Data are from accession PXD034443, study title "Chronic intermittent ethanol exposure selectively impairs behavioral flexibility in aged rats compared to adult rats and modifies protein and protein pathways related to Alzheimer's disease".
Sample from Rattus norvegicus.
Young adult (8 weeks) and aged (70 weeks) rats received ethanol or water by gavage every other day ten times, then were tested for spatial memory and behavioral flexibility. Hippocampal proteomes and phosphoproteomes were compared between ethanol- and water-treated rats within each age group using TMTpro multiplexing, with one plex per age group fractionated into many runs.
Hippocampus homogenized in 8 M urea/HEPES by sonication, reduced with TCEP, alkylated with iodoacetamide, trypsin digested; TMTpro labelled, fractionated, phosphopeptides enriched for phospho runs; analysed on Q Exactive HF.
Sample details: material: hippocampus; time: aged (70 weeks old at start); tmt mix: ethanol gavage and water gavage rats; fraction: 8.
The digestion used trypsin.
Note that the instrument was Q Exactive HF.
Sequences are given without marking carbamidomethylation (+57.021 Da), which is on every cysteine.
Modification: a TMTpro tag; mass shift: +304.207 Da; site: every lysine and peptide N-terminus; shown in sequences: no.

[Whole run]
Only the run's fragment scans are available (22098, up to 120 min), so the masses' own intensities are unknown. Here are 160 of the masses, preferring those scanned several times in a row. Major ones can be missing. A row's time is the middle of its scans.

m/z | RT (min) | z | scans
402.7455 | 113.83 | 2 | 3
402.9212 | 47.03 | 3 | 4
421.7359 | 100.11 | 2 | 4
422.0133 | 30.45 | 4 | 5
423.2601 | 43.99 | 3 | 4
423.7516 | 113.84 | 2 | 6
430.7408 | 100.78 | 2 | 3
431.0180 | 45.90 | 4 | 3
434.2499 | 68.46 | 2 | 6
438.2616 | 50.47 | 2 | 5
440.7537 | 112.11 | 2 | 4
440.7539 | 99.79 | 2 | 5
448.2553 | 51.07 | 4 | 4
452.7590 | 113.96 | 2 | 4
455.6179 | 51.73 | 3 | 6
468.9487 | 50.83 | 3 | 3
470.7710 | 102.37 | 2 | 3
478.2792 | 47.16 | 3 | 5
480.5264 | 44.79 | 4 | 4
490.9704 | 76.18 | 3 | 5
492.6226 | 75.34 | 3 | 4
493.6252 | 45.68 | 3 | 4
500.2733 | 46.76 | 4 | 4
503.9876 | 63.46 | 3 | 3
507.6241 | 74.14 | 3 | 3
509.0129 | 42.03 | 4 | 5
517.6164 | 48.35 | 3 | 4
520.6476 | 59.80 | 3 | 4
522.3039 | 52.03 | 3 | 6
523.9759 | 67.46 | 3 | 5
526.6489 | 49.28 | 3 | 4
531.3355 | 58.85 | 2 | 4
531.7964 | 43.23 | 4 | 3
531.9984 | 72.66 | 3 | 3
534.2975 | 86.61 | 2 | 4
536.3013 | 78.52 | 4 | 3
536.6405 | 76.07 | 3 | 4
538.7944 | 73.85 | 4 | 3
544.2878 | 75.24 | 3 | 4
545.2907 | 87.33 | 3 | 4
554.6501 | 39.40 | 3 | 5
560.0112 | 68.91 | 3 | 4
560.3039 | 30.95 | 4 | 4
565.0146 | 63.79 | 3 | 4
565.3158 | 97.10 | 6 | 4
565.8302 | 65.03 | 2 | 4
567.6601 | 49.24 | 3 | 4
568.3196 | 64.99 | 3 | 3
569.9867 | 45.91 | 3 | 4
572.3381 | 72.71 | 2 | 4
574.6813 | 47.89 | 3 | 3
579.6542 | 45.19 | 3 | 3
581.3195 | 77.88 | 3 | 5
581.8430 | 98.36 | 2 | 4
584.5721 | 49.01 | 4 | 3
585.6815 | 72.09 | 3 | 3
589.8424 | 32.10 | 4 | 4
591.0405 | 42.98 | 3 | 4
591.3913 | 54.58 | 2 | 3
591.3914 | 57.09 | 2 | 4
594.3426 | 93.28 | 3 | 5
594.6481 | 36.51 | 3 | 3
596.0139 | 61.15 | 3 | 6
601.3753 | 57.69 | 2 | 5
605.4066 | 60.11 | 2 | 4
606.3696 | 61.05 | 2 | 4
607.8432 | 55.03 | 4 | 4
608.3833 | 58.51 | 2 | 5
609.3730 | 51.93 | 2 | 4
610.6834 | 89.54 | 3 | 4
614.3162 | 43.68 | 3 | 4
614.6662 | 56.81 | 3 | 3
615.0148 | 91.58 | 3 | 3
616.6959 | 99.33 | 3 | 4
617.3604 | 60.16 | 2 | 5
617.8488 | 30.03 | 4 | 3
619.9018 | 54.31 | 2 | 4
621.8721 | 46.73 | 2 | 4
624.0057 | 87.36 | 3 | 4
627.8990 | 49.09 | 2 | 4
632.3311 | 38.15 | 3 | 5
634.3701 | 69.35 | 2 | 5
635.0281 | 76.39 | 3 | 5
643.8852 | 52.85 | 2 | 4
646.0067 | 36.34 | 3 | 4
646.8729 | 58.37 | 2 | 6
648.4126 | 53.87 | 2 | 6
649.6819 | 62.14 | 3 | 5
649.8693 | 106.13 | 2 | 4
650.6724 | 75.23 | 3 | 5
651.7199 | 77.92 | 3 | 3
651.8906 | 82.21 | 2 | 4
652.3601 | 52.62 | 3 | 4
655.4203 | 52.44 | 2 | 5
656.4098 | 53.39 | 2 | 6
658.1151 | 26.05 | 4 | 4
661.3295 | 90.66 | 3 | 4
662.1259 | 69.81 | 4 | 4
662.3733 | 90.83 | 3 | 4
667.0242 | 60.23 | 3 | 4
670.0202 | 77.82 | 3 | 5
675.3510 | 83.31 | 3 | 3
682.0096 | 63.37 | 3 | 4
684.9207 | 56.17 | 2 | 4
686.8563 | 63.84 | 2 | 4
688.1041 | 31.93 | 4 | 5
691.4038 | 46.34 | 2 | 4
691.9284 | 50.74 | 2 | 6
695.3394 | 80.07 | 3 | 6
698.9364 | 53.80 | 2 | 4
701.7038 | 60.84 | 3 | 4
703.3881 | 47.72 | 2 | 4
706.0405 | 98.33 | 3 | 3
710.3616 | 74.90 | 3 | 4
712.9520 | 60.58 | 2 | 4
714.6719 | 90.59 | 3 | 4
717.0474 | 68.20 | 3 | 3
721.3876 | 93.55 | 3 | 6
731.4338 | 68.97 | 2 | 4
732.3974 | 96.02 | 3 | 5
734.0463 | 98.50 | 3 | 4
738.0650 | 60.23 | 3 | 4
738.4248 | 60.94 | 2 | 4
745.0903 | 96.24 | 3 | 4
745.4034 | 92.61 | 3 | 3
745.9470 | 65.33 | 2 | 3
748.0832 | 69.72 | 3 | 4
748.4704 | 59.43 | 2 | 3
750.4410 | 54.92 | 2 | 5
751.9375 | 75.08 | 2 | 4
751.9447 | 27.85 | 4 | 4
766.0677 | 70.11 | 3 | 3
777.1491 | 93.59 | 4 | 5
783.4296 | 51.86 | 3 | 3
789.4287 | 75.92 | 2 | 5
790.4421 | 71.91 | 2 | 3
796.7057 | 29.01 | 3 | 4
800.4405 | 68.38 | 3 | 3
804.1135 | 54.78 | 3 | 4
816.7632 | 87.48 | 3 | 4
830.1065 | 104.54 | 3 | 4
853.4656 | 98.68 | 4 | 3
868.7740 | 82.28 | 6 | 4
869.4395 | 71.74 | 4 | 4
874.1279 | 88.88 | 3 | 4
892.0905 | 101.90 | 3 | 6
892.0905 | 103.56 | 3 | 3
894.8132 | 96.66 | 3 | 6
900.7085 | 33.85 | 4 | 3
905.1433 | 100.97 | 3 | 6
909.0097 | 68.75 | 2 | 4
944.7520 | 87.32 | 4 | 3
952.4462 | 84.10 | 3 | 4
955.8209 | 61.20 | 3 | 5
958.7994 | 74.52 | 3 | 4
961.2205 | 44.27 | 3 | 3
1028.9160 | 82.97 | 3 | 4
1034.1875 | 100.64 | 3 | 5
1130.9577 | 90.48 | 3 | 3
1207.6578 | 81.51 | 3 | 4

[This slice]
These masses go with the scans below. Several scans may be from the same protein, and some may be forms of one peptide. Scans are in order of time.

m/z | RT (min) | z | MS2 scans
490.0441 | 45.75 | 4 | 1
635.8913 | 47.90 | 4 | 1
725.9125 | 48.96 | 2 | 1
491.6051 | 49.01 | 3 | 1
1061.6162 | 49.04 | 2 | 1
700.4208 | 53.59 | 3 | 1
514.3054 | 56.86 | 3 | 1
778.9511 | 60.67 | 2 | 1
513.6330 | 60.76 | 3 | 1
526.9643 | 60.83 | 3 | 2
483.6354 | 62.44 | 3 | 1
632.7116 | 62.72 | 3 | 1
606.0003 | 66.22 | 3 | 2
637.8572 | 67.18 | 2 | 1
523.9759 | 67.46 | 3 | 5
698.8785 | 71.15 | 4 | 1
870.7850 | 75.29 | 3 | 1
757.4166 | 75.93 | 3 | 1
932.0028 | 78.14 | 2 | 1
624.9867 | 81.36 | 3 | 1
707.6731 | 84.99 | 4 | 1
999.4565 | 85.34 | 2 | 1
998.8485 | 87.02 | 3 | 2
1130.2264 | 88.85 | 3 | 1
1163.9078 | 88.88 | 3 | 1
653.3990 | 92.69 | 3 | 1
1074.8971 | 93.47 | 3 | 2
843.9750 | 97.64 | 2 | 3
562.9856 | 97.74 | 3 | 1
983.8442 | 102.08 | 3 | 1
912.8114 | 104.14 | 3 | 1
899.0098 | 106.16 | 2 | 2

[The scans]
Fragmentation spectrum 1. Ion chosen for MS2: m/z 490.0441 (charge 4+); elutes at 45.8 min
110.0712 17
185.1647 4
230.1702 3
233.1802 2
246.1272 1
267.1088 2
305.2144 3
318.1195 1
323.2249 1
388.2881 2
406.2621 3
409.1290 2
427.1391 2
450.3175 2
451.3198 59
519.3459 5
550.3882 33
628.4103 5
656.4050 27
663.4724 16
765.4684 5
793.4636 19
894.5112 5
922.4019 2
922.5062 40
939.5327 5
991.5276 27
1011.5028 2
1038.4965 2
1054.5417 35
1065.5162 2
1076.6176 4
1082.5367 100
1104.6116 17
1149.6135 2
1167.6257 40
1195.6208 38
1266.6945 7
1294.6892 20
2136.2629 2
Leading candidate: TLHHECIVLVK, very strong
Explained peaks: 451.3198 is y1, 550.3882 is y2, 663.4724 is y3, 406.2621 is b1, 519.3459 is b2, 656.4050 is b3, 793.4636 is b4, 922.5062 is b5, 1082.5367 is b6, 1195.6208 is b7, 1294.6892 is b8, 628.4103 is a3, 765.4684 is a4, 894.5112 is a5, 1054.5417 is a6, 1167.6257 is a7, 1266.6945 is a8, 267.1088 is internal-HE, 409.1290 is internal-HEC-18, 427.1391 is internal-HEC, 110.0712 is immonium H, 305.2144 is tag ion

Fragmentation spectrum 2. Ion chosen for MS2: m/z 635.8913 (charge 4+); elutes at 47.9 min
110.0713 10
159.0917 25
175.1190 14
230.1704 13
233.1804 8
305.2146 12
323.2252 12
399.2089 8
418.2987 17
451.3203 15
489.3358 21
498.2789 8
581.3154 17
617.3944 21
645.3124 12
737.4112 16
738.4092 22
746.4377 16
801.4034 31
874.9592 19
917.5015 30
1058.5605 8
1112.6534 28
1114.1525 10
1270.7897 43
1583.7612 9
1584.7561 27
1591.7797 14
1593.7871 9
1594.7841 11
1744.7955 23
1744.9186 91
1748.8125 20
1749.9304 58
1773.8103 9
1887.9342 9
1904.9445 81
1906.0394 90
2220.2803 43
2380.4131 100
Leading candidate: ATEKDKVEIYK, weak
Explained peaks: 451.3203 is y1, 305.2146 is tag ion

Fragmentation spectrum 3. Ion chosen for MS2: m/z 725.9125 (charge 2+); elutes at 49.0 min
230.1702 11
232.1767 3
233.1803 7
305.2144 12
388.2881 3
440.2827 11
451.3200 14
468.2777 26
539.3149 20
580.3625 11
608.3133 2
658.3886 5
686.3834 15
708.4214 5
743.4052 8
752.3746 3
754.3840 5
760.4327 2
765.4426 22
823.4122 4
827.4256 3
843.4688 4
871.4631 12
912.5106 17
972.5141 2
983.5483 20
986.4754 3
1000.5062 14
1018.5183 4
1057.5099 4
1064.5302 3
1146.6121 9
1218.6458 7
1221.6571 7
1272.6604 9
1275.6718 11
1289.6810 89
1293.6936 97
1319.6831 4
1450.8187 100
Leading candidate: YAFGQEK, very strong
Explained peaks: 451.3200 is y1, 580.3625 is y2, 708.4214 is y3, 765.4426 is y4, 912.5106 is y5, 983.5483 is y6, 468.2777 is b1, 539.3149 is b2, 686.3834 is b3, 743.4052 is b4, 871.4631 is b5, 1000.5062 is b6, 440.2827 is a1, 658.3886 is a3, 843.4688 is a5, 972.5141 is a6, 1450.8187 is parent, 305.2144 is tag ion

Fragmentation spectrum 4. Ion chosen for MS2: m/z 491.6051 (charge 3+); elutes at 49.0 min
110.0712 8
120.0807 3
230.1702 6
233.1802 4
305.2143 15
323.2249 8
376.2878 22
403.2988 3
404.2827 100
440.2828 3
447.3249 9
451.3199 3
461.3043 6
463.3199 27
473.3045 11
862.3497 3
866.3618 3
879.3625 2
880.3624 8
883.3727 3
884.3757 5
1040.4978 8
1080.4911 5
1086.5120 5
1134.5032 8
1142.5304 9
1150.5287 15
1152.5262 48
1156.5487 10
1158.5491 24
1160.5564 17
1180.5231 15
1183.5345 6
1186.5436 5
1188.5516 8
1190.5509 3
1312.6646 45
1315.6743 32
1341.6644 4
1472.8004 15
Leading candidate: none found

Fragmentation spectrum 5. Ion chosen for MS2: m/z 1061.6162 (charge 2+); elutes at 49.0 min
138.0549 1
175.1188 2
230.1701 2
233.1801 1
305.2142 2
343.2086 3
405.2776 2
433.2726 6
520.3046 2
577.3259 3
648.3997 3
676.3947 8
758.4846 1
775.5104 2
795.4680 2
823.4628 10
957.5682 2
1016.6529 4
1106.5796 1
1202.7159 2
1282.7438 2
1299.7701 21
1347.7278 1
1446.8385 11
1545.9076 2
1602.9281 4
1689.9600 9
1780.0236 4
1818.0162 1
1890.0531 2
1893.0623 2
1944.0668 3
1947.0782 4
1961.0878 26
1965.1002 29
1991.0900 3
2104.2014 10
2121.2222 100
Leading candidate: QSGVFPGEQIKPAR, very strong
Explained peaks: 175.1188 is y1, 343.2086 is y3, 775.5104 is y4, 1016.6529 is y6, 1202.7159 is y8, 1299.7701 is y9, 1446.8385 is y10, 1545.9076 is y11, 1602.9281 is y12, 1689.9600 is y13, 433.2726 is b1, 520.3046 is b2, 577.3259 is b3, 676.3947 is b4, 823.4628 is b5, 1106.5796 is b8, 1347.7278 is b10, 1780.0236 is b11, 758.4846 is y4-17, 1282.7438 is y9-17, 405.2776 is a1, 648.3997 is a4, 795.4680 is a5, 957.5682 is internal-PGEQIK, 305.2142 is tag ion

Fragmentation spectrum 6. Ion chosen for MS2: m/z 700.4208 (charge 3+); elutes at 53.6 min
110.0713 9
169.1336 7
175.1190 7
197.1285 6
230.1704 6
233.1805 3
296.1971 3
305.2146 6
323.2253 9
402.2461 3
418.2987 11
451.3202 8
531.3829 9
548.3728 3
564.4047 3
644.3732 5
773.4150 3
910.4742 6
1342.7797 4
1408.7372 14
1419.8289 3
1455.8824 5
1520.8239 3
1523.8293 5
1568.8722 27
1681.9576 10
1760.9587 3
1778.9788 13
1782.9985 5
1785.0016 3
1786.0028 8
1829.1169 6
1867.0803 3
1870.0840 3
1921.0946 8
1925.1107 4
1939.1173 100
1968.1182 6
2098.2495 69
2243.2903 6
Leading candidate: LLPEKHEIENLR, very strong
Explained peaks: 175.1190 is y1, 402.2461 is y3, 644.3732 is y5, 773.4150 is y6, 910.4742 is y7, 1342.7797 is y8, 1568.8722 is y10, 1681.9576 is y11, 418.2987 is b1, 531.3829 is b2, 1455.8824 is b7, 110.0713 is immonium H, 305.2146 is tag ion

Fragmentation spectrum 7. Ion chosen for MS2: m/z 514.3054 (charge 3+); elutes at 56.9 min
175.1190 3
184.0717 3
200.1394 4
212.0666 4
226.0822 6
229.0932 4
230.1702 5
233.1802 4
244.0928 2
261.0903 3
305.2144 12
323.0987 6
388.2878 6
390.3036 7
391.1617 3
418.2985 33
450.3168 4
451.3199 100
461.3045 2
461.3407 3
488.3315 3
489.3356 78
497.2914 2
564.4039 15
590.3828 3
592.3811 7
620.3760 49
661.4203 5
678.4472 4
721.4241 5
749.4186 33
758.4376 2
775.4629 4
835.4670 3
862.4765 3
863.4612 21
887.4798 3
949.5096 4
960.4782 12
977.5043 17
Leading candidate: LAMENNIK, very strong
Explained peaks: 451.3199 is y1, 564.4039 is y2, 678.4472 is y3, 418.2985 is b1, 489.3356 is b2, 620.3760 is b3, 749.4186 is b4, 863.4612 is b5, 977.5043 is b6, 661.4203 is y3-17, 775.4629 is y4-17, 960.4782 is b6-17, 390.3036 is a1, 461.3407 is a2, 592.3811 is a3, 721.4241 is a4, 835.4670 is a5, 949.5096 is a6, 226.0822 is internal-EN-18, 229.0932 is internal-NN, 244.0928 is internal-EN, 261.0903 is internal-ME, 305.2144 is tag ion

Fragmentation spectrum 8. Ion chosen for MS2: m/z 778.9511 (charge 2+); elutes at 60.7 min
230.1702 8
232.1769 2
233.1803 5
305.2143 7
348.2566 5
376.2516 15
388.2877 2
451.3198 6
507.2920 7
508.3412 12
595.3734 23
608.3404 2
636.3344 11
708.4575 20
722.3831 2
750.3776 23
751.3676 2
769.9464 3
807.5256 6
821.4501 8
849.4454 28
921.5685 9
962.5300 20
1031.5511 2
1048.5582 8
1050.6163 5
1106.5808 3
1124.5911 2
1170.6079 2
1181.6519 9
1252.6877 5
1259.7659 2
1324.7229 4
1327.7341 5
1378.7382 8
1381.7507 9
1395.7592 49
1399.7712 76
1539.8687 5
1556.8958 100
Leading candidate: AMENVLSGK, very strong
Explained peaks: 451.3198 is y1, 508.3412 is y2, 595.3734 is y3, 708.4575 is y4, 807.5256 is y5, 921.5685 is y6, 1050.6163 is y7, 1181.6519 is y8, 376.2516 is b1, 507.2920 is b2, 636.3344 is b3, 750.3776 is b4, 849.4454 is b5, 962.5300 is b6, 1106.5808 is b8, 1031.5511 is b7-18, 348.2566 is a1, 608.3404 is a3, 722.3831 is a4, 821.4501 is a5, 769.9464 is parent-18(2+), 1556.8958 is parent, 305.2143 is tag ion

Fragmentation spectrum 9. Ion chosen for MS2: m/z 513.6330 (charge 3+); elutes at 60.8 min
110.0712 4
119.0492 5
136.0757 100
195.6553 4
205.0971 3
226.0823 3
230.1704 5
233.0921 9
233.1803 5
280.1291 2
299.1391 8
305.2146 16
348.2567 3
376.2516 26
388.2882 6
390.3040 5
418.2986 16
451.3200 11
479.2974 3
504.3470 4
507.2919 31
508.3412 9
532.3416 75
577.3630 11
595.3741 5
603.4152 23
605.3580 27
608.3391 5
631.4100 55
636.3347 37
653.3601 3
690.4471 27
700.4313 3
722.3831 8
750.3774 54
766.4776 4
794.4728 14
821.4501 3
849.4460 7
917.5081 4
Against scan 8, this peptide measures about 18.01 Da lighter. The peaks in common include scan 8's b1, b2, b3, b4, b5, y1 and y2. Moved by the same mass: that scan's y3 to 577.3630, y4 to 690.4471.
Leading candidate: AMENVLS(-h2o)GK, moderate
Explained peaks: 451.3200 is y1, 508.3412 is y2, 577.3630 is y3, 690.4471 is y4, 376.2516 is b1, 507.2919 is b2, 636.3347 is b3, 750.3774 is b4, 849.4460 is b5, 348.2567 is a1, 479.2974 is a2, 608.3391 is a3, 722.3831 is a4, 821.4501 is a5, 305.2146 is tag ion

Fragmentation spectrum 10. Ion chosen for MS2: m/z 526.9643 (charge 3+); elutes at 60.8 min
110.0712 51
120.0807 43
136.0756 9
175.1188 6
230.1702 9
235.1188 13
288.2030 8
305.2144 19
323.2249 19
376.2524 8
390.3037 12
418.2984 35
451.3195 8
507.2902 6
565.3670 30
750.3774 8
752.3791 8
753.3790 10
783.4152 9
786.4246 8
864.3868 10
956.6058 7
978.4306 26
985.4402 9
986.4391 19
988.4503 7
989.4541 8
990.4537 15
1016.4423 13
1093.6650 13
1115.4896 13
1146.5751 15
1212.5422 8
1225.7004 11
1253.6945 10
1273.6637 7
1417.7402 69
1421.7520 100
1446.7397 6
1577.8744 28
Leading candidate: no confident match

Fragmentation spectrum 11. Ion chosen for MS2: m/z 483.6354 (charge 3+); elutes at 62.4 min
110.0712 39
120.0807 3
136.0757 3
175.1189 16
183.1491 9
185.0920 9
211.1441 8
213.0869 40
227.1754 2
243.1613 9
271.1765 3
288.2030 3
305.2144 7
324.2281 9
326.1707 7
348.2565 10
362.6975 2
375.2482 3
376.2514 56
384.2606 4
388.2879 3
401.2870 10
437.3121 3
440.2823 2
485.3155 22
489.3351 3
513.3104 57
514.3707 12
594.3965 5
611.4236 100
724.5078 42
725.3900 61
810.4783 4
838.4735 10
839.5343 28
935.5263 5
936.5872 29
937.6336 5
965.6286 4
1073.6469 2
Leading candidate: AHPDLPILIR, very strong
Explained peaks: 175.1189 is y1, 288.2030 is y2, 401.2870 is y3, 514.3707 is y4, 611.4236 is y5, 724.5078 is y6, 839.5343 is y7, 936.5872 is y8, 1073.6469 is y9, 376.2514 is b1, 513.3104 is b2, 725.3900 is b4, 838.4735 is b5, 935.5263 is b6, 271.1765 is y2-17, 384.2606 is y3-17, 594.3965 is y5-17, 348.2565 is a1, 485.3155 is a2, 810.4783 is a5, 183.1491 is internal-LP-28, 185.0920 is internal-PD-28, 211.1441 is internal-LP, 213.0869 is internal-PD, 227.1754 is internal-IL, 324.2281 is internal-LPI, 326.1707 is internal-PDL, 437.3121 is internal-LPIL, 110.0712 is immonium H, 305.2144 is tag ion

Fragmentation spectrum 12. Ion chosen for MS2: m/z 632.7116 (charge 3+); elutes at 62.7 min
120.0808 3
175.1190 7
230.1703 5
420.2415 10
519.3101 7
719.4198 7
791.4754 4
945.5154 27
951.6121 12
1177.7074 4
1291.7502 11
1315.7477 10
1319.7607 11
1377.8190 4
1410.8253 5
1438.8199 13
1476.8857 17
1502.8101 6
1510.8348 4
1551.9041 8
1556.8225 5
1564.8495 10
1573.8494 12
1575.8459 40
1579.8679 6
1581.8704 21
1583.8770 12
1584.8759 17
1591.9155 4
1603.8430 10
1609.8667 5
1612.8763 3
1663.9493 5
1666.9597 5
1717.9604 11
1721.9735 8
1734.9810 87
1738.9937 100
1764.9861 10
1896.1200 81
Leading candidate: DVKPENFLIGR, very strong
Explained peaks: 175.1190 is y1, 719.4198 is y6, 945.5154 is y8, 1377.8190 is y9, 1476.8857 is y10, 420.2415 is b1, 519.3101 is b2, 951.6121 is b3, 1177.7074 is b5, 1291.7502 is b6, 1438.8199 is b7, 1551.9041 is b8, 1410.8253 is a7, 1896.1200 is parent, 120.0808 is immonium F

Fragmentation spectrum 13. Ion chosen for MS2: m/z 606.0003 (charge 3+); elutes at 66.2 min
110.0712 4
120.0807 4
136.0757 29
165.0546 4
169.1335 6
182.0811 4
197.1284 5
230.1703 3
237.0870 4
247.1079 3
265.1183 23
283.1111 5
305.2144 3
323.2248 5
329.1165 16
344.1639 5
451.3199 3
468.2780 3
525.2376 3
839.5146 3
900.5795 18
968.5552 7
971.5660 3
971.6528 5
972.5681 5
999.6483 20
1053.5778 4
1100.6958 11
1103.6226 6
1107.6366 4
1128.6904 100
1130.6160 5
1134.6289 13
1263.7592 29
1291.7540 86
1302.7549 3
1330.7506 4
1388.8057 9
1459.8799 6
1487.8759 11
Leading candidate: YKVEYPVM(ox)Y, very strong
Explained peaks: 182.0811 is y1, 329.1165 is y2, 525.2376 is y4, 468.2780 is b1, 900.5795 is b2, 999.6483 is b3, 1128.6904 is b4, 1291.7540 is b5, 1388.8057 is b6, 1487.8759 is b7, 265.1183 is y2-64, 971.6528 is a3, 1100.6958 is a4, 1263.7592 is a5, 1459.8799 is a7, 169.1335 is internal-PV-28, 197.1284 is internal-PV, 344.1639 is internal-PVM(ox), 136.0757 is immonium Y, 305.2144 is tag ion

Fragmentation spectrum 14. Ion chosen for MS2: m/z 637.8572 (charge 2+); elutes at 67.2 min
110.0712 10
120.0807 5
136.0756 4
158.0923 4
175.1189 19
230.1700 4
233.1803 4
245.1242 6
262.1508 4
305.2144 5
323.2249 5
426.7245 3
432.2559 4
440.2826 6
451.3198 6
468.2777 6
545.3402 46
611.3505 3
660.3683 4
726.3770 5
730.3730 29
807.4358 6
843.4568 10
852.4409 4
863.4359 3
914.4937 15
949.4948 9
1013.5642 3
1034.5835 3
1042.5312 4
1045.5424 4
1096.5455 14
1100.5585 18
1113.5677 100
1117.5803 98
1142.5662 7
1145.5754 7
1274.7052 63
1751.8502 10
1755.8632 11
Leading candidate: YFDIAVSR, very strong
Explained peaks: 175.1189 is y1, 262.1508 is y2, 432.2559 is y4, 545.3402 is y5, 660.3683 is y6, 807.4358 is y7, 468.2777 is b1, 730.3730 is b3, 843.4568 is b4, 914.4937 is b5, 1013.5642 is b6, 158.0923 is y1-17, 245.1242 is y2-17, 440.2826 is a1, 1274.7052 is parent, 120.0807 is immonium F, 136.0756 is immonium Y, 305.2144 is tag ion

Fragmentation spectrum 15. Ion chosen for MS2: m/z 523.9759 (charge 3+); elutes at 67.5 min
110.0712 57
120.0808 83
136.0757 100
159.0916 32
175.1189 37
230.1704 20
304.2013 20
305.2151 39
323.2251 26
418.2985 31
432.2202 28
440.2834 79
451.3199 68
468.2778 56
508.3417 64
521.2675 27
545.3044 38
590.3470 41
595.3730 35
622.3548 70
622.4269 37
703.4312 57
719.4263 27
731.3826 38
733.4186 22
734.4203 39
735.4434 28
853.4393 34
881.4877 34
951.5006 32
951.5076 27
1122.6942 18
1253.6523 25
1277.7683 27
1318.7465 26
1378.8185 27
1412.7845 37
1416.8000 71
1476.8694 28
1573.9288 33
Leading candidate: none found

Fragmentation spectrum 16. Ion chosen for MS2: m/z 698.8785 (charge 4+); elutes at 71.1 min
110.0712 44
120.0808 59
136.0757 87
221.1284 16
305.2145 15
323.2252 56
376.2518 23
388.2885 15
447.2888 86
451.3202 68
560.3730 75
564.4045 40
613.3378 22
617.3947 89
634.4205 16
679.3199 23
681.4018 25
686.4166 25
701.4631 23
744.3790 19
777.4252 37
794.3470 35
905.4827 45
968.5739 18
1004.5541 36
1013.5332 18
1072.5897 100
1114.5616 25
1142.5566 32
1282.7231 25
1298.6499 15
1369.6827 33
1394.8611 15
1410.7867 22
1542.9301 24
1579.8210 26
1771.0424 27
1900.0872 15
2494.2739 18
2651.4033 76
Leading candidate: Q(-nh3)HKPSIIFIDEVDSLCGSR, very weak
Explained peaks: 679.3199 is y6, 794.3470 is y7, 1542.9301 is b8, 1771.0424 is b10, 1900.0872 is b11, 968.5739 is b3-17, 110.0712 is immonium H, 120.0808 is immonium F, 305.2145 is tag ion

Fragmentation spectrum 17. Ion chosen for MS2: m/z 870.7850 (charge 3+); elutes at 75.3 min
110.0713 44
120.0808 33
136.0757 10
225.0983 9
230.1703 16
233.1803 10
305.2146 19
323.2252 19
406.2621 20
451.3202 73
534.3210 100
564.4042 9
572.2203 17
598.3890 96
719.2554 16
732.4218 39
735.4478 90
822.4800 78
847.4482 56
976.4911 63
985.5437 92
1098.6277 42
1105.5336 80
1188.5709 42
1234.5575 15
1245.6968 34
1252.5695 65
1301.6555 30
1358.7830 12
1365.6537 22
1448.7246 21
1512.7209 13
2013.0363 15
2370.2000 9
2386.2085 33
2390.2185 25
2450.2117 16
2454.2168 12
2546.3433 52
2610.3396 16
Leading candidate: TQPTDEEM(ox)LFIYSHFK, very strong
Explained peaks: 451.3202 is y1, 598.3890 is y2, 735.4478 is y3, 822.4800 is y4, 985.5437 is y5, 1098.6277 is y6, 1245.6968 is y7, 1358.7830 is y8, 406.2621 is b1, 534.3210 is b2, 732.4218 is b4, 847.4482 is b5, 976.4911 is b6, 1105.5336 is b7, 1252.5695 is b8, 1365.6537 is b9, 1512.7209 is b10, 2013.0363 is y14-64, 1188.5709 is b8-64, 1234.5575 is b8-18, 1301.6555 is b9-64, 1448.7246 is b10-64, 2610.3396 is parent, 225.0983 is internal-SH, 572.2203 is internal-PTDEE, 719.2554 is internal-PTDEEM(ox), 110.0713 is immonium H, 120.0808 is immonium F, 136.0757 is immonium Y, 305.2146 is tag ion

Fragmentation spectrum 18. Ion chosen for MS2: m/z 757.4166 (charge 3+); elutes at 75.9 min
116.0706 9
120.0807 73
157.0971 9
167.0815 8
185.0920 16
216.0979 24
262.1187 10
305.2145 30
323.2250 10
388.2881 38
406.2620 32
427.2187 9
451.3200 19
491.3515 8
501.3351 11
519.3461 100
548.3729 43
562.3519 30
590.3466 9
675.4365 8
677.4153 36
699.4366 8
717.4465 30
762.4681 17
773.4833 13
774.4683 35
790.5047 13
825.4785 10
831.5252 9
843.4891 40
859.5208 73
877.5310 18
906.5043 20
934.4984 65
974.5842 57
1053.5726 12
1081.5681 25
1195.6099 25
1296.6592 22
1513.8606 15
Leading candidate: TLPTGCFNTPSIEKP, very strong
Explained peaks: 116.0706 is y1, 548.3729 is y2, 677.4153 is y3, 790.5047 is y4, 877.5310 is y5, 974.5842 is y6, 406.2620 is b1, 519.3461 is b2, 717.4465 is b4, 774.4683 is b5, 934.4984 is b6, 1081.5681 is b7, 1195.6099 is b8, 1296.6592 is b9, 859.5208 is y5-18, 501.3351 is b2-18, 699.4366 is b4-18, 491.3515 is a2, 906.5043 is a6, 1053.5726 is a7, 157.0971 is internal-PS-28, 167.0815 is internal-PS-18, 185.0920 is internal-PS, 216.0979 is internal-NT, 262.1187 is internal-FN, 427.2187 is internal-PSIE, 562.3519 is internal-EK, 675.4365 is internal-IEK, 762.4681 is internal-SIEK, 120.0807 is immonium F, 305.2145 is tag ion

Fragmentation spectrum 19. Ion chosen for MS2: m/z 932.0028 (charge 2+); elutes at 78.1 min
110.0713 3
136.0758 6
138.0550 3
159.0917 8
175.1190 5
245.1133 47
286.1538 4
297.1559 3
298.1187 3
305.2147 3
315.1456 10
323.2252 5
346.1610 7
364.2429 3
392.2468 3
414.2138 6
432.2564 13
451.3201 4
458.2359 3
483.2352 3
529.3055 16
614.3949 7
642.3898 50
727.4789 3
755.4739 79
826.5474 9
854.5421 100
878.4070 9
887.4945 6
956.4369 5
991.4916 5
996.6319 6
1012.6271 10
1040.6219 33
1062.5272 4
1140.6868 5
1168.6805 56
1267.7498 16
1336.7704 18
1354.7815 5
Leading candidate: SHIIVWQVSYTPE, very strong
Explained peaks: 245.1133 is y2, 346.1610 is y3, 392.2468 is b1, 529.3055 is b2, 642.3898 is b3, 755.4739 is b4, 854.5421 is b5, 1040.6219 is b6, 1168.6805 is b7, 1267.7498 is b8, 1354.7815 is b9, 1336.7704 is b9-18, 614.3949 is a3, 727.4789 is a4, 826.5474 is a5, 1012.6271 is a6, 1140.6868 is a7, 286.1538 is internal-VW, 315.1456 is internal-WQ, 414.2138 is internal-VWQ, 110.0713 is immonium H, 136.0758 is immonium Y, 159.0917 is immonium W, 305.2147 is tag ion

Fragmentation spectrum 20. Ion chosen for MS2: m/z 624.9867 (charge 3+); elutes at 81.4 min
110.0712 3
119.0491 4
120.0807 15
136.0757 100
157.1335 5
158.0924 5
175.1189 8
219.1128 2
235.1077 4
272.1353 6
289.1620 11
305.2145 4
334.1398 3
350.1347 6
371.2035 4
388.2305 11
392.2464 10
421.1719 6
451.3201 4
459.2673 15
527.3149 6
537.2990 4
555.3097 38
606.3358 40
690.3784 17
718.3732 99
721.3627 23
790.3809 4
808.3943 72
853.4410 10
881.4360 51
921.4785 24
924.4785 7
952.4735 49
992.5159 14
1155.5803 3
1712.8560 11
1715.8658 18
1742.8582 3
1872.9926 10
Leading candidate: SYYYAISDFAVGGR, very strong
Explained peaks: 175.1189 is y1, 289.1620 is y3, 388.2305 is y4, 459.2673 is y5, 606.3358 is y6, 721.3627 is y7, 808.3943 is y8, 921.4785 is y9, 992.5159 is y10, 1155.5803 is y11, 392.2464 is b1, 555.3097 is b2, 718.3732 is b3, 881.4360 is b4, 952.4735 is b5, 158.0924 is y1-17, 272.1353 is y3-17, 371.2035 is y4-17, 790.3809 is y8-18, 537.2990 is b2-18, 527.3149 is a2, 690.3784 is a3, 853.4410 is a4, 924.4785 is a5, 219.1128 is internal-FA, 235.1077 is internal-YA, 334.1398 is internal-DFA, 350.1347 is internal-SDF, 421.1719 is internal-SDFA, 120.0807 is immonium F, 136.0757 is immonium Y, 305.2145 is tag ion

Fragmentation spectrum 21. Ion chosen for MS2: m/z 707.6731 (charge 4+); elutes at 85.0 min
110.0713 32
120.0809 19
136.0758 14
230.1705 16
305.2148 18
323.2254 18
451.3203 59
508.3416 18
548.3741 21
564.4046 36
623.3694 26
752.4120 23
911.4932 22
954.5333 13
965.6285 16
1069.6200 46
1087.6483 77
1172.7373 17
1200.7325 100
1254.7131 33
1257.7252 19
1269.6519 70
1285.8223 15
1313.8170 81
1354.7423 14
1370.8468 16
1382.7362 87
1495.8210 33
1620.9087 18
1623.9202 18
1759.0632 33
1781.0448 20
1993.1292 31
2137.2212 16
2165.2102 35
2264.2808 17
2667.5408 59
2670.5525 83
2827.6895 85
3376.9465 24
Leading candidate: DIKPQNLLLDPDTAVLK with a sodium ion in place of a proton (+21.982 Da); the site is not settled, weak
Explained peaks: 451.3203 is y1, 564.4046 is y2, 965.6285 is b3, 1781.0448 is b10, 1993.1292 is b12, 2165.2102 is b14, 2264.2808 is b15, 1620.9087 is y12-17, 1172.7373 is b5-18, 2137.2212 is a14, 2827.6895 is parent, 305.2148 is tag ion

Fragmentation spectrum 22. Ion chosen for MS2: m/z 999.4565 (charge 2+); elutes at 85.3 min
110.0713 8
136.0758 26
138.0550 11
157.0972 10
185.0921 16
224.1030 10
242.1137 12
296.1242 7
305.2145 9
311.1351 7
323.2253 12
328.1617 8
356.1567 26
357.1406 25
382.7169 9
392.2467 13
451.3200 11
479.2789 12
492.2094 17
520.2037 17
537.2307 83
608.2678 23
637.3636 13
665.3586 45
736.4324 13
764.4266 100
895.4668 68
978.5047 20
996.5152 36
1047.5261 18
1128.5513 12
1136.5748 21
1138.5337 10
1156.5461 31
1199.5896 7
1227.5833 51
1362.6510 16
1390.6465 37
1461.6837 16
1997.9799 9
Leading candidate: SSWVMTCAYAPSGNY, very strong
Explained peaks: 296.1242 is y2, 537.2307 is y5, 608.2678 is y6, 392.2467 is b1, 479.2789 is b2, 665.3586 is b3, 764.4266 is b4, 895.4668 is b5, 996.5152 is b6, 1156.5461 is b7, 1227.5833 is b8, 1390.6465 is b9, 1461.6837 is b10, 520.2037 is y5-17, 978.5047 is b6-18, 1138.5337 is b7-18, 637.3636 is a3, 736.4324 is a4, 1128.5513 is a7, 1199.5896 is a8, 1362.6510 is a9, 157.0972 is internal-PS-28, 185.0921 is internal-PS, 224.1030 is internal-PSG-18, 242.1137 is internal-PSG, 356.1567 is internal-PSGN, 136.0758 is immonium Y, 305.2145 is tag ion

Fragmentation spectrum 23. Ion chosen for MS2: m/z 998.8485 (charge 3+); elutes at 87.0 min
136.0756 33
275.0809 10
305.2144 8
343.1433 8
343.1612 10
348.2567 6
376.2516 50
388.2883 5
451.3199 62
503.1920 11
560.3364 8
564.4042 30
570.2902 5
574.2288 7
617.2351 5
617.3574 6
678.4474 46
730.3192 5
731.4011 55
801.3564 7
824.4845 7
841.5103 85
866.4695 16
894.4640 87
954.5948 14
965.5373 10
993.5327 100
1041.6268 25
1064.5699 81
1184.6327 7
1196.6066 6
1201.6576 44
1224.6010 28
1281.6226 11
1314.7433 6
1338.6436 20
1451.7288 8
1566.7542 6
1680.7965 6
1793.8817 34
Leading candidate: APSGNYVACGGLDNICSIYNLK, very strong
Explained peaks: 451.3199 is y1, 564.4042 is y2, 678.4474 is y3, 841.5103 is y4, 954.5948 is y5, 1041.6268 is y6, 1201.6576 is y7, 1314.7433 is y8, 376.2516 is b1, 560.3364 is b3, 617.3574 is b4, 731.4011 is b5, 894.4640 is b6, 993.5327 is b7, 1064.5699 is b8, 1224.6010 is b9, 1281.6226 is b10, 1338.6436 is b11, 1451.7288 is b12, 1566.7542 is b13, 1680.7965 is b14, 1793.8817 is b15, 824.4845 is y4-17, 1184.6327 is y7-17, 348.2567 is a1, 866.4695 is a6, 965.5373 is a7, 1196.6066 is a9, 275.0809 is internal-CGG, 343.1612 is internal-LDN, 503.1920 is internal-DNIC, 136.0756 is immonium Y, 305.2144 is tag ion

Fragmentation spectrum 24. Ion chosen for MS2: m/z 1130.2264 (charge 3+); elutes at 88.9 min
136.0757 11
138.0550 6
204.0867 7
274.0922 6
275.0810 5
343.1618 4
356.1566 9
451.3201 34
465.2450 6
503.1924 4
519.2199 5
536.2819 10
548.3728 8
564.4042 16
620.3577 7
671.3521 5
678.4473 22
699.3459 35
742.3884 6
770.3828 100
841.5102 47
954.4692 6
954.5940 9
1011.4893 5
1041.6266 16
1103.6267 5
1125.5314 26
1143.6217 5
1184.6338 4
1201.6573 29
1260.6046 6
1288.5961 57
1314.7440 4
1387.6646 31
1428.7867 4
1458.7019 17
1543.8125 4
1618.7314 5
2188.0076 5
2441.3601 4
Against scan 23, the neutral mass is about 394.13 Da heavier. The peaks in common include scan 23's y1, y2, y3, y4, y5, y6, y7 and y8. Shifted by that mass: scan 23's b1 to 770.3828 (b4 here), b3 to 954.4692 (b6 here), b4 to 1011.4893 (b7 here), b5 to 1125.5314 (b8 here), b6 to 1288.5961 (b9 here).
Leading candidate: CAYAPSGNYVACGGLDNICSIYNLK, very strong
Explained peaks: 451.3201 is y1, 564.4042 is y2, 678.4473 is y3, 841.5102 is y4, 954.5940 is y5, 1041.6266 is y6, 1201.6573 is y7, 1314.7440 is y8, 1428.7867 is y9, 1543.8125 is y10, 465.2450 is b1, 536.2819 is b2, 699.3459 is b3, 770.3828 is b4, 954.4692 is b6, 1011.4893 is b7, 1125.5314 is b8, 1288.5961 is b9, 1387.6646 is b10, 1458.7019 is b11, 1618.7314 is b12, 2188.0076 is b18, 1184.6338 is y7-17, 671.3521 is a3, 742.3884 is a4, 1260.6046 is a9, 275.0810 is internal-CGG, 343.1618 is internal-LDN, 356.1566 is internal-PSGN, 503.1924 is internal-DNIC, 519.2199 is internal-PSGNY, 136.0757 is immonium Y

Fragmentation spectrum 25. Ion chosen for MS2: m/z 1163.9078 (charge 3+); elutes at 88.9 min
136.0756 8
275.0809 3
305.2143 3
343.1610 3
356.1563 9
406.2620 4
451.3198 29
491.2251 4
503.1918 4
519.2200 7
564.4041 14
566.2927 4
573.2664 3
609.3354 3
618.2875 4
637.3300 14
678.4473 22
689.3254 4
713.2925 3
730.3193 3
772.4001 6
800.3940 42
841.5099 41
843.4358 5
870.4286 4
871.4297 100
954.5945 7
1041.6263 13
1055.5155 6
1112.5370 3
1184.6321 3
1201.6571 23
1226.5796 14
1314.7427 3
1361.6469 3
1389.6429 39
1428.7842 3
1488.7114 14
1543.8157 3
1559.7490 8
Compared with scan 24, this peptide measures about 101.04 Da heavier. Recurring here: that scan's y3, y4, y5, y6, y7, y8, y9 and y10. Shifted by that mass: scan 24's b1 to 566.2927 (b2 here), b2 to 637.3300 (b3 here), b3 to 800.3940 (b4 here), b4 to 871.4297 (b5 here), b6 to 1055.5155 (b7 here).
Leading candidate: TCAYAPSGNYVACGGLDNICSIYNLK, very strong
Explained peaks: 451.3198 is y1, 564.4041 is y2, 678.4473 is y3, 841.5099 is y4, 954.5945 is y5, 1041.6263 is y6, 1201.6571 is y7, 1314.7427 is y8, 1428.7842 is y9, 1543.8157 is y10, 406.2620 is b1, 566.2927 is b2, 637.3300 is b3, 800.3940 is b4, 871.4297 is b5, 1055.5155 is b7, 1112.5370 is b8, 1226.5796 is b9, 1389.6429 is b10, 1488.7114 is b11, 1559.7490 is b12, 1184.6321 is y7-17, 609.3354 is a3, 772.4001 is a4, 843.4358 is a5, 1361.6469 is a10, 275.0809 is internal-CGG, 343.1610 is internal-LDN, 356.1563 is internal-PSGN, 503.1918 is internal-DNIC, 519.2200 is internal-PSGNY, 618.2875 is internal-PSGNYV, 136.0756 is immonium Y, 305.2143 is tag ion

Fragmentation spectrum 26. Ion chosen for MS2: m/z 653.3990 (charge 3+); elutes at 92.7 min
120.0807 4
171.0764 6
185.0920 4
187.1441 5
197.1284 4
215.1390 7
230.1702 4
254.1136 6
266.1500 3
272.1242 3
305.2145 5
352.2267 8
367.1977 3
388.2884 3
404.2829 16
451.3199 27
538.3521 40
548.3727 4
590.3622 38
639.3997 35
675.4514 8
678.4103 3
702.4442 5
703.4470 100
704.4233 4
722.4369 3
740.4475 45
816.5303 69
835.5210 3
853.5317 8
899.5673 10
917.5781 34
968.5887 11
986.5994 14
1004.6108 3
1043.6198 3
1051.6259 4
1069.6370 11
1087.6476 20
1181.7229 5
Leading candidate: VWILTSTLTTSK, very strong
Explained peaks: 451.3199 is y1, 538.3521 is y2, 639.3997 is y3, 740.4475 is y4, 853.5317 is y5, 404.2829 is b1, 590.3622 is b2, 703.4470 is b3, 816.5303 is b4, 917.5781 is b5, 1004.6108 is b6, 722.4369 is y4-18, 835.5210 is y5-18, 899.5673 is b5-18, 986.5994 is b6-18, 1087.6476 is b7-18, 675.4514 is a3, 187.1441 is internal-LT-28, 197.1284 is internal-LT-18, 215.1390 is internal-LT, 305.2145 is tag ion

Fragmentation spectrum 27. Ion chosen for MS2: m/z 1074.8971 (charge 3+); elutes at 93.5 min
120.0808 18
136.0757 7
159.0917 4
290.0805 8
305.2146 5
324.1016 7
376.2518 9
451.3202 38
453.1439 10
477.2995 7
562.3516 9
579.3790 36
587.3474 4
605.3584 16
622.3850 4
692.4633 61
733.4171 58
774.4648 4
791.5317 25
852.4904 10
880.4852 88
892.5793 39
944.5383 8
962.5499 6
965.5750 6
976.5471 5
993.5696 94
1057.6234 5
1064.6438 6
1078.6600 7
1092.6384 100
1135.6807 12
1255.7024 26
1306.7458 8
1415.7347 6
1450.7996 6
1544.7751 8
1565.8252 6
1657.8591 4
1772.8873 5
Leading candidate: ATQQFLVYCEIDGSGNGWTVLQK, very strong
Explained peaks: 451.3202 is y1, 579.3790 is y2, 692.4633 is y3, 791.5317 is y4, 892.5793 is y5, 1078.6600 is y6, 1135.6807 is y7, 1306.7458 is y9, 1450.7996 is y11, 1565.8252 is y12, 376.2518 is b1, 477.2995 is b2, 605.3584 is b3, 733.4171 is b4, 880.4852 is b5, 993.5696 is b6, 1092.6384 is b7, 1255.7024 is b8, 1415.7347 is b9, 1544.7751 is b10, 1657.8591 is b11, 1772.8873 is b12, 562.3516 is y2-17, 587.3474 is b3-18, 976.5471 is b6-17, 852.4904 is a5, 965.5750 is a6, 1064.6438 is a7, 290.0805 is internal-CE, 324.1016 is internal-YC, 453.1439 is internal-YCE, 120.0808 is immonium F, 136.0757 is immonium Y, 159.0917 is immonium W, 305.2146 is tag ion

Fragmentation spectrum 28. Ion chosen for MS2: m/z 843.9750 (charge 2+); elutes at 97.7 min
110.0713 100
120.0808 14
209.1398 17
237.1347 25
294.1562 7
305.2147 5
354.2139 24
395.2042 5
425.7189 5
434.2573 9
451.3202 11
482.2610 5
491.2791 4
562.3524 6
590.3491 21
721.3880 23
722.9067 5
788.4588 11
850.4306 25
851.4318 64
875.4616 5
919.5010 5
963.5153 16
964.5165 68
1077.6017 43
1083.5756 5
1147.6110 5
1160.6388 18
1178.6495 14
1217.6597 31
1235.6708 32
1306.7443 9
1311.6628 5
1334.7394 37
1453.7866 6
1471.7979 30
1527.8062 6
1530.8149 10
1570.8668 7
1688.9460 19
Leading candidate: EGVMELLTGVHVV, very strong
Explained peaks: 354.2139 is y3, 434.2573 is b1, 491.2791 is b2, 590.3491 is b3, 721.3880 is b4, 850.4306 is b5, 963.5153 is b6, 562.3524 is a3, 294.1562 is internal-GVH, 395.2042 is internal-TGVH, 110.0713 is immonium H, 305.2147 is tag ion

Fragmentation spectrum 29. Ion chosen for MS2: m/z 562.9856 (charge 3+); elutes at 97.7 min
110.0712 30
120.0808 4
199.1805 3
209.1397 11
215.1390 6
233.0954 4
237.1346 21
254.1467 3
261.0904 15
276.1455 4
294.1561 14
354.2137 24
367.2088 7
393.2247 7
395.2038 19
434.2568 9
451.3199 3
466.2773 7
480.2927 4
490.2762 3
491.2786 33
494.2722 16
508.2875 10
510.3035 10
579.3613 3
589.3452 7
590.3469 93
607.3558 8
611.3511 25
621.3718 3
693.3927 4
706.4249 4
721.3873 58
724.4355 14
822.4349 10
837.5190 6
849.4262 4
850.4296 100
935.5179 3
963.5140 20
Same neutral mass as scan 28, at another charge and at about the same time. Recurring here: that scan's b1, b2, b3, b4, b5, b6 and y3.
Leading candidate: EGVMELLTGVHVV, very strong
Explained peaks: 354.2137 is y3, 510.3035 is y5, 611.3511 is y6, 724.4355 is y7, 837.5190 is y8, 434.2568 is b1, 491.2786 is b2, 590.3469 is b3, 721.3873 is b4, 850.4296 is b5, 963.5140 is b6, 706.4249 is y7-18, 693.3927 is a4, 822.4349 is a5, 935.5179 is a6, 209.1397 is internal-VH-28, 215.1390 is internal-LT, 233.0954 is internal-ME-28, 237.1346 is internal-VH, 261.0904 is internal-ME, 294.1561 is internal-GVH, 393.2247 is internal-GVHV, 395.2038 is internal-TGVH, 110.0712 is immonium H

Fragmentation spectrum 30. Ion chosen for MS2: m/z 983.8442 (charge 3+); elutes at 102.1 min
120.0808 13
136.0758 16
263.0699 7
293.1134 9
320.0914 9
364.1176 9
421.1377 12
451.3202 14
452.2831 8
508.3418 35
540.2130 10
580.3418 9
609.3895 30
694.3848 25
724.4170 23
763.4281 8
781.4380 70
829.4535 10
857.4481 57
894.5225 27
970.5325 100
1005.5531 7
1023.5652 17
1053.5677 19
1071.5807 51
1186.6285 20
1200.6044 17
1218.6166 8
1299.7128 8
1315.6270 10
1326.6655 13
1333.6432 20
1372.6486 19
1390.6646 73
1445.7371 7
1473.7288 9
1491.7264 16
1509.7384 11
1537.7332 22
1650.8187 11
Leading candidate: FQNYLTM(ox)DGFLLYELGDTGK, very strong
Explained peaks: 451.3202 is y1, 508.3418 is y2, 609.3895 is y3, 724.4170 is y4, 781.4380 is y5, 894.5225 is y6, 1023.5652 is y7, 1186.6285 is y8, 1299.7128 is y9, 452.2831 is b1, 580.3418 is b2, 694.3848 is b3, 857.4481 is b4, 970.5325 is b5, 1071.5807 is b6, 1218.6166 is b7, 1333.6432 is b8, 1390.6646 is b9, 1537.7332 is b10, 1650.8187 is b11, 763.4281 is y5-18, 1005.5531 is y7-18, 1053.5677 is b6-18, 1200.6044 is b7-18, 1315.6270 is b8-18, 1326.6655 is b9-64, 1372.6486 is b9-18, 1473.7288 is b10-64, 829.4535 is a4, 1509.7384 is a10, 263.0699 is internal-M(ox)D, 293.1134 is internal-YE, 320.0914 is internal-M(ox)DG, 364.1176 is internal-TM(ox)D, 421.1377 is internal-TM(ox)DG, 120.0808 is immonium F, 136.0758 is immonium Y

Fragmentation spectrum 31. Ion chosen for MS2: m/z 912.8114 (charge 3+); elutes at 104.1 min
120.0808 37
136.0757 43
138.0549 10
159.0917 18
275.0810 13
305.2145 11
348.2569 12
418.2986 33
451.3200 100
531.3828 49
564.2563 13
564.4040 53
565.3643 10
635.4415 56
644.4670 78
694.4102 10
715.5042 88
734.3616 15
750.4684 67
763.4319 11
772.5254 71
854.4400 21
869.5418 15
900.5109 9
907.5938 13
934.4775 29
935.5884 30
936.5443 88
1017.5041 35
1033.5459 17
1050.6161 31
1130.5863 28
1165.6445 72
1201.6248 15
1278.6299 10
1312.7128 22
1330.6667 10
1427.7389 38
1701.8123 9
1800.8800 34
Leading candidate: LLLAGYDDFN(deam)CNVWDALK, strong; LLLAGYDDFNCN(deam)VWDALK, very weak
The peaks do not settle the modification site.
Explained peaks (first sequence): 451.3200 is y1, 564.4040 is y2, 635.4415 is y3, 750.4684 is y4, 936.5443 is y5, 418.2986 is b1, 531.3828 is b2, 644.4670 is b3, 715.5042 is b4, 772.5254 is b5, 935.5884 is b6, 1050.6161 is b7, 1165.6445 is b8, 1312.7128 is b9, 1427.7389 is b10, 1701.8123 is b12, 1800.8800 is b13, 907.5938 is a6, 275.0810 is internal-CN, 120.0808 is immonium F, 136.0757 is immonium Y, 159.0917 is immonium W, 305.2145 is tag ion

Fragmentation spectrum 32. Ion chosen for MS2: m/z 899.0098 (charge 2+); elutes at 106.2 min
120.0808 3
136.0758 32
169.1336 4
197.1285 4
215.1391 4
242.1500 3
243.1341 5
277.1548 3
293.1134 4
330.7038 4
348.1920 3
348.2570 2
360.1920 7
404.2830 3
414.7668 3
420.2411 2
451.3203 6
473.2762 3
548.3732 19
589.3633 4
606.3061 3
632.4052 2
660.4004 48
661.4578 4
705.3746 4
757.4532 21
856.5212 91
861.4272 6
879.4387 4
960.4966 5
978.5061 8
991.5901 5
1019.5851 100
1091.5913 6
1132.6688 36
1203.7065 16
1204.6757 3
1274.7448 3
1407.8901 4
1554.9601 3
Leading candidate: VGAGAPVYLAAVLEY, very strong
Explained peaks: 404.2830 is b1, 589.3633 is b4, 660.4004 is b5, 757.4532 is b6, 856.5212 is b7, 1019.5851 is b8, 1132.6688 is b9, 1203.7065 is b10, 1274.7448 is b11, 293.1134 is y2-18, 632.4052 is a5, 991.5901 is a8, 169.1336 is internal-PV-28, 197.1285 is internal-PV, 215.1391 is internal-LE-28, 242.1500 is internal-AAV, 243.1341 is internal-LE, 277.1548 is internal-YL, 348.1920 is internal-YLA, 360.1920 is internal-PVY, 473.2762 is internal-PVYL, 136.0758 is immonium Y

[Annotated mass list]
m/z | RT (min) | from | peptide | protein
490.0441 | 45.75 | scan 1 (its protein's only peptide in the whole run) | TLHHECIVLVK | Nudt5 (rests on one peptide)
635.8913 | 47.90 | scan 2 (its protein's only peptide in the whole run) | ATEKDKVEIYK (uncertain) | Exosc1, if the peptide is right (rests on one peptide)
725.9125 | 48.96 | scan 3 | YAFGQEK | Ndufa2
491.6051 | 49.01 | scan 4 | not assigned | -
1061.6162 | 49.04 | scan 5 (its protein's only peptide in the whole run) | QSGVFPGEQIKPAR | Agpat3 (rests on one peptide)
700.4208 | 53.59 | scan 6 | LLPEKHEIENLR | Inf2
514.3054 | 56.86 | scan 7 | LAMENNIK | Dbt
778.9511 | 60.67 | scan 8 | AMENVLSGK | Ndufa2
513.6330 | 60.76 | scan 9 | AMENVLS(-h2o)GK (uncertain) | Ndufa2, if the peptide is right
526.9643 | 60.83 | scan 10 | not assigned | -
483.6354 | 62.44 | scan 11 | AHPDLPILIR | Ndufa2
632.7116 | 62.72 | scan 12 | DVKPENFLIGR | Csnk1g3 (or a close relative)
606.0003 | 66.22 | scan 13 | YKVEYPVM(ox)Y | Mgst3
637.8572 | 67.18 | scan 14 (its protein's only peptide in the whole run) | YFDIAVSR | RT1 class Ia, locus A1 (A0A8I5ZMP3) (rests on one peptide)
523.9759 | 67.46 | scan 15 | not assigned | -
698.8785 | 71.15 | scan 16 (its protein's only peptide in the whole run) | Q(-nh3)HKPSIIFIDEVDSLCGSR (only a guess) | Vps4a, if the peptide is right (rests on one peptide)
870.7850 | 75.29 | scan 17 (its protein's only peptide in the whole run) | TQPTDEEM(ox)LFIYSHFK | Dbi (rests on one peptide)
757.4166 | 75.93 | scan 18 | TLPTGCFNTPSIEKP | Lamc1
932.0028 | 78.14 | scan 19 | SHIIVWQVSYTPE | Mapk8ip3
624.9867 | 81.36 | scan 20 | SYYYAISDFAVGGR | Lamc1
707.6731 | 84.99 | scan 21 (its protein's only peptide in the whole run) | DIKPQNLLLDPDTAVLK, carrying a sodium ion in place of a proton (+21.982 Da) at an undetermined site (only a guess) | Gsk3b, if the peptide is right (rests on one peptide)
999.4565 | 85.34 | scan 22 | SSWVMTCAYAPSGNY | Gnb1 (or a close relative)
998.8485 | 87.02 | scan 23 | APSGNYVACGGLDNICSIYNLK | Gnb1 (or a close relative)
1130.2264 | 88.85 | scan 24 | CAYAPSGNYVACGGLDNICSIYNLK | Gnb1 (or a close relative)
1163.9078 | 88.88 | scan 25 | TCAYAPSGNYVACGGLDNICSIYNLK | Gnb1 (or a close relative)
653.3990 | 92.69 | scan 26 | VWILTSTLTTSK | Mapk8ip3
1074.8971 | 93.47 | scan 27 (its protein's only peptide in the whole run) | ATQQFLVYCEIDGSGNGWTVLQK | Fgg (rests on one peptide)
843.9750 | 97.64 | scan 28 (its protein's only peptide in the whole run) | EGVMELLTGVHVV | Pars2 (rests on one peptide)
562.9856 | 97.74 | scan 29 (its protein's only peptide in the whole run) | EGVMELLTGVHVV | Pars2 (rests on one peptide)
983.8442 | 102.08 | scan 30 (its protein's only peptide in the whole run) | FQNYLTM(ox)DGFLLYELGDTGK | Tmx3 (rests on one peptide)
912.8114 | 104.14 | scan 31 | LLLAGYDDFN(deam)CNVWDALK (site uncertain) | Gnb1
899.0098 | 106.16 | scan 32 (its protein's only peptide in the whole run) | VGAGAPVYLAAVLEY | Histone H2A type 1-C (P0C169) (or a close relative) (rests on one peptide)

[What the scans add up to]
- Scans 3, 8 and 11: 3 peptides of NADH dehydrogenase [ubiquinone] 1 alpha subcomplex subunit 2 (Ndufa2, D3ZS58). These scans cover residues 46-55, 68-74 and 89-97 of its 98 residues. Scan 9 may belong here too.
- Scans 18 and 20: 2 peptides of Laminin subunit gamma-1 (Lamc1, F1MAA7). These scans cover residues 270-283 and 1593-1607 of its 1607 residues.
- Scans 19 and 26: 2 peptides of C-Jun-amino-terminal kinase-interacting protein 3 (Mapk8ip3, E9PSK7). These scans cover residues 759-770 and 1310-1322 of its 1322 residues.
- Scans 22, 23, 24, 25 and 31: 5 peptides of Guanine nucleotide-binding protein G(I)/G(S)/G(T) subunit beta-1 (Gnb1, P54311). These scans cover residues 97-127 and 284-301 of its 340 residues. 4 of the peptides could also come from a close relative.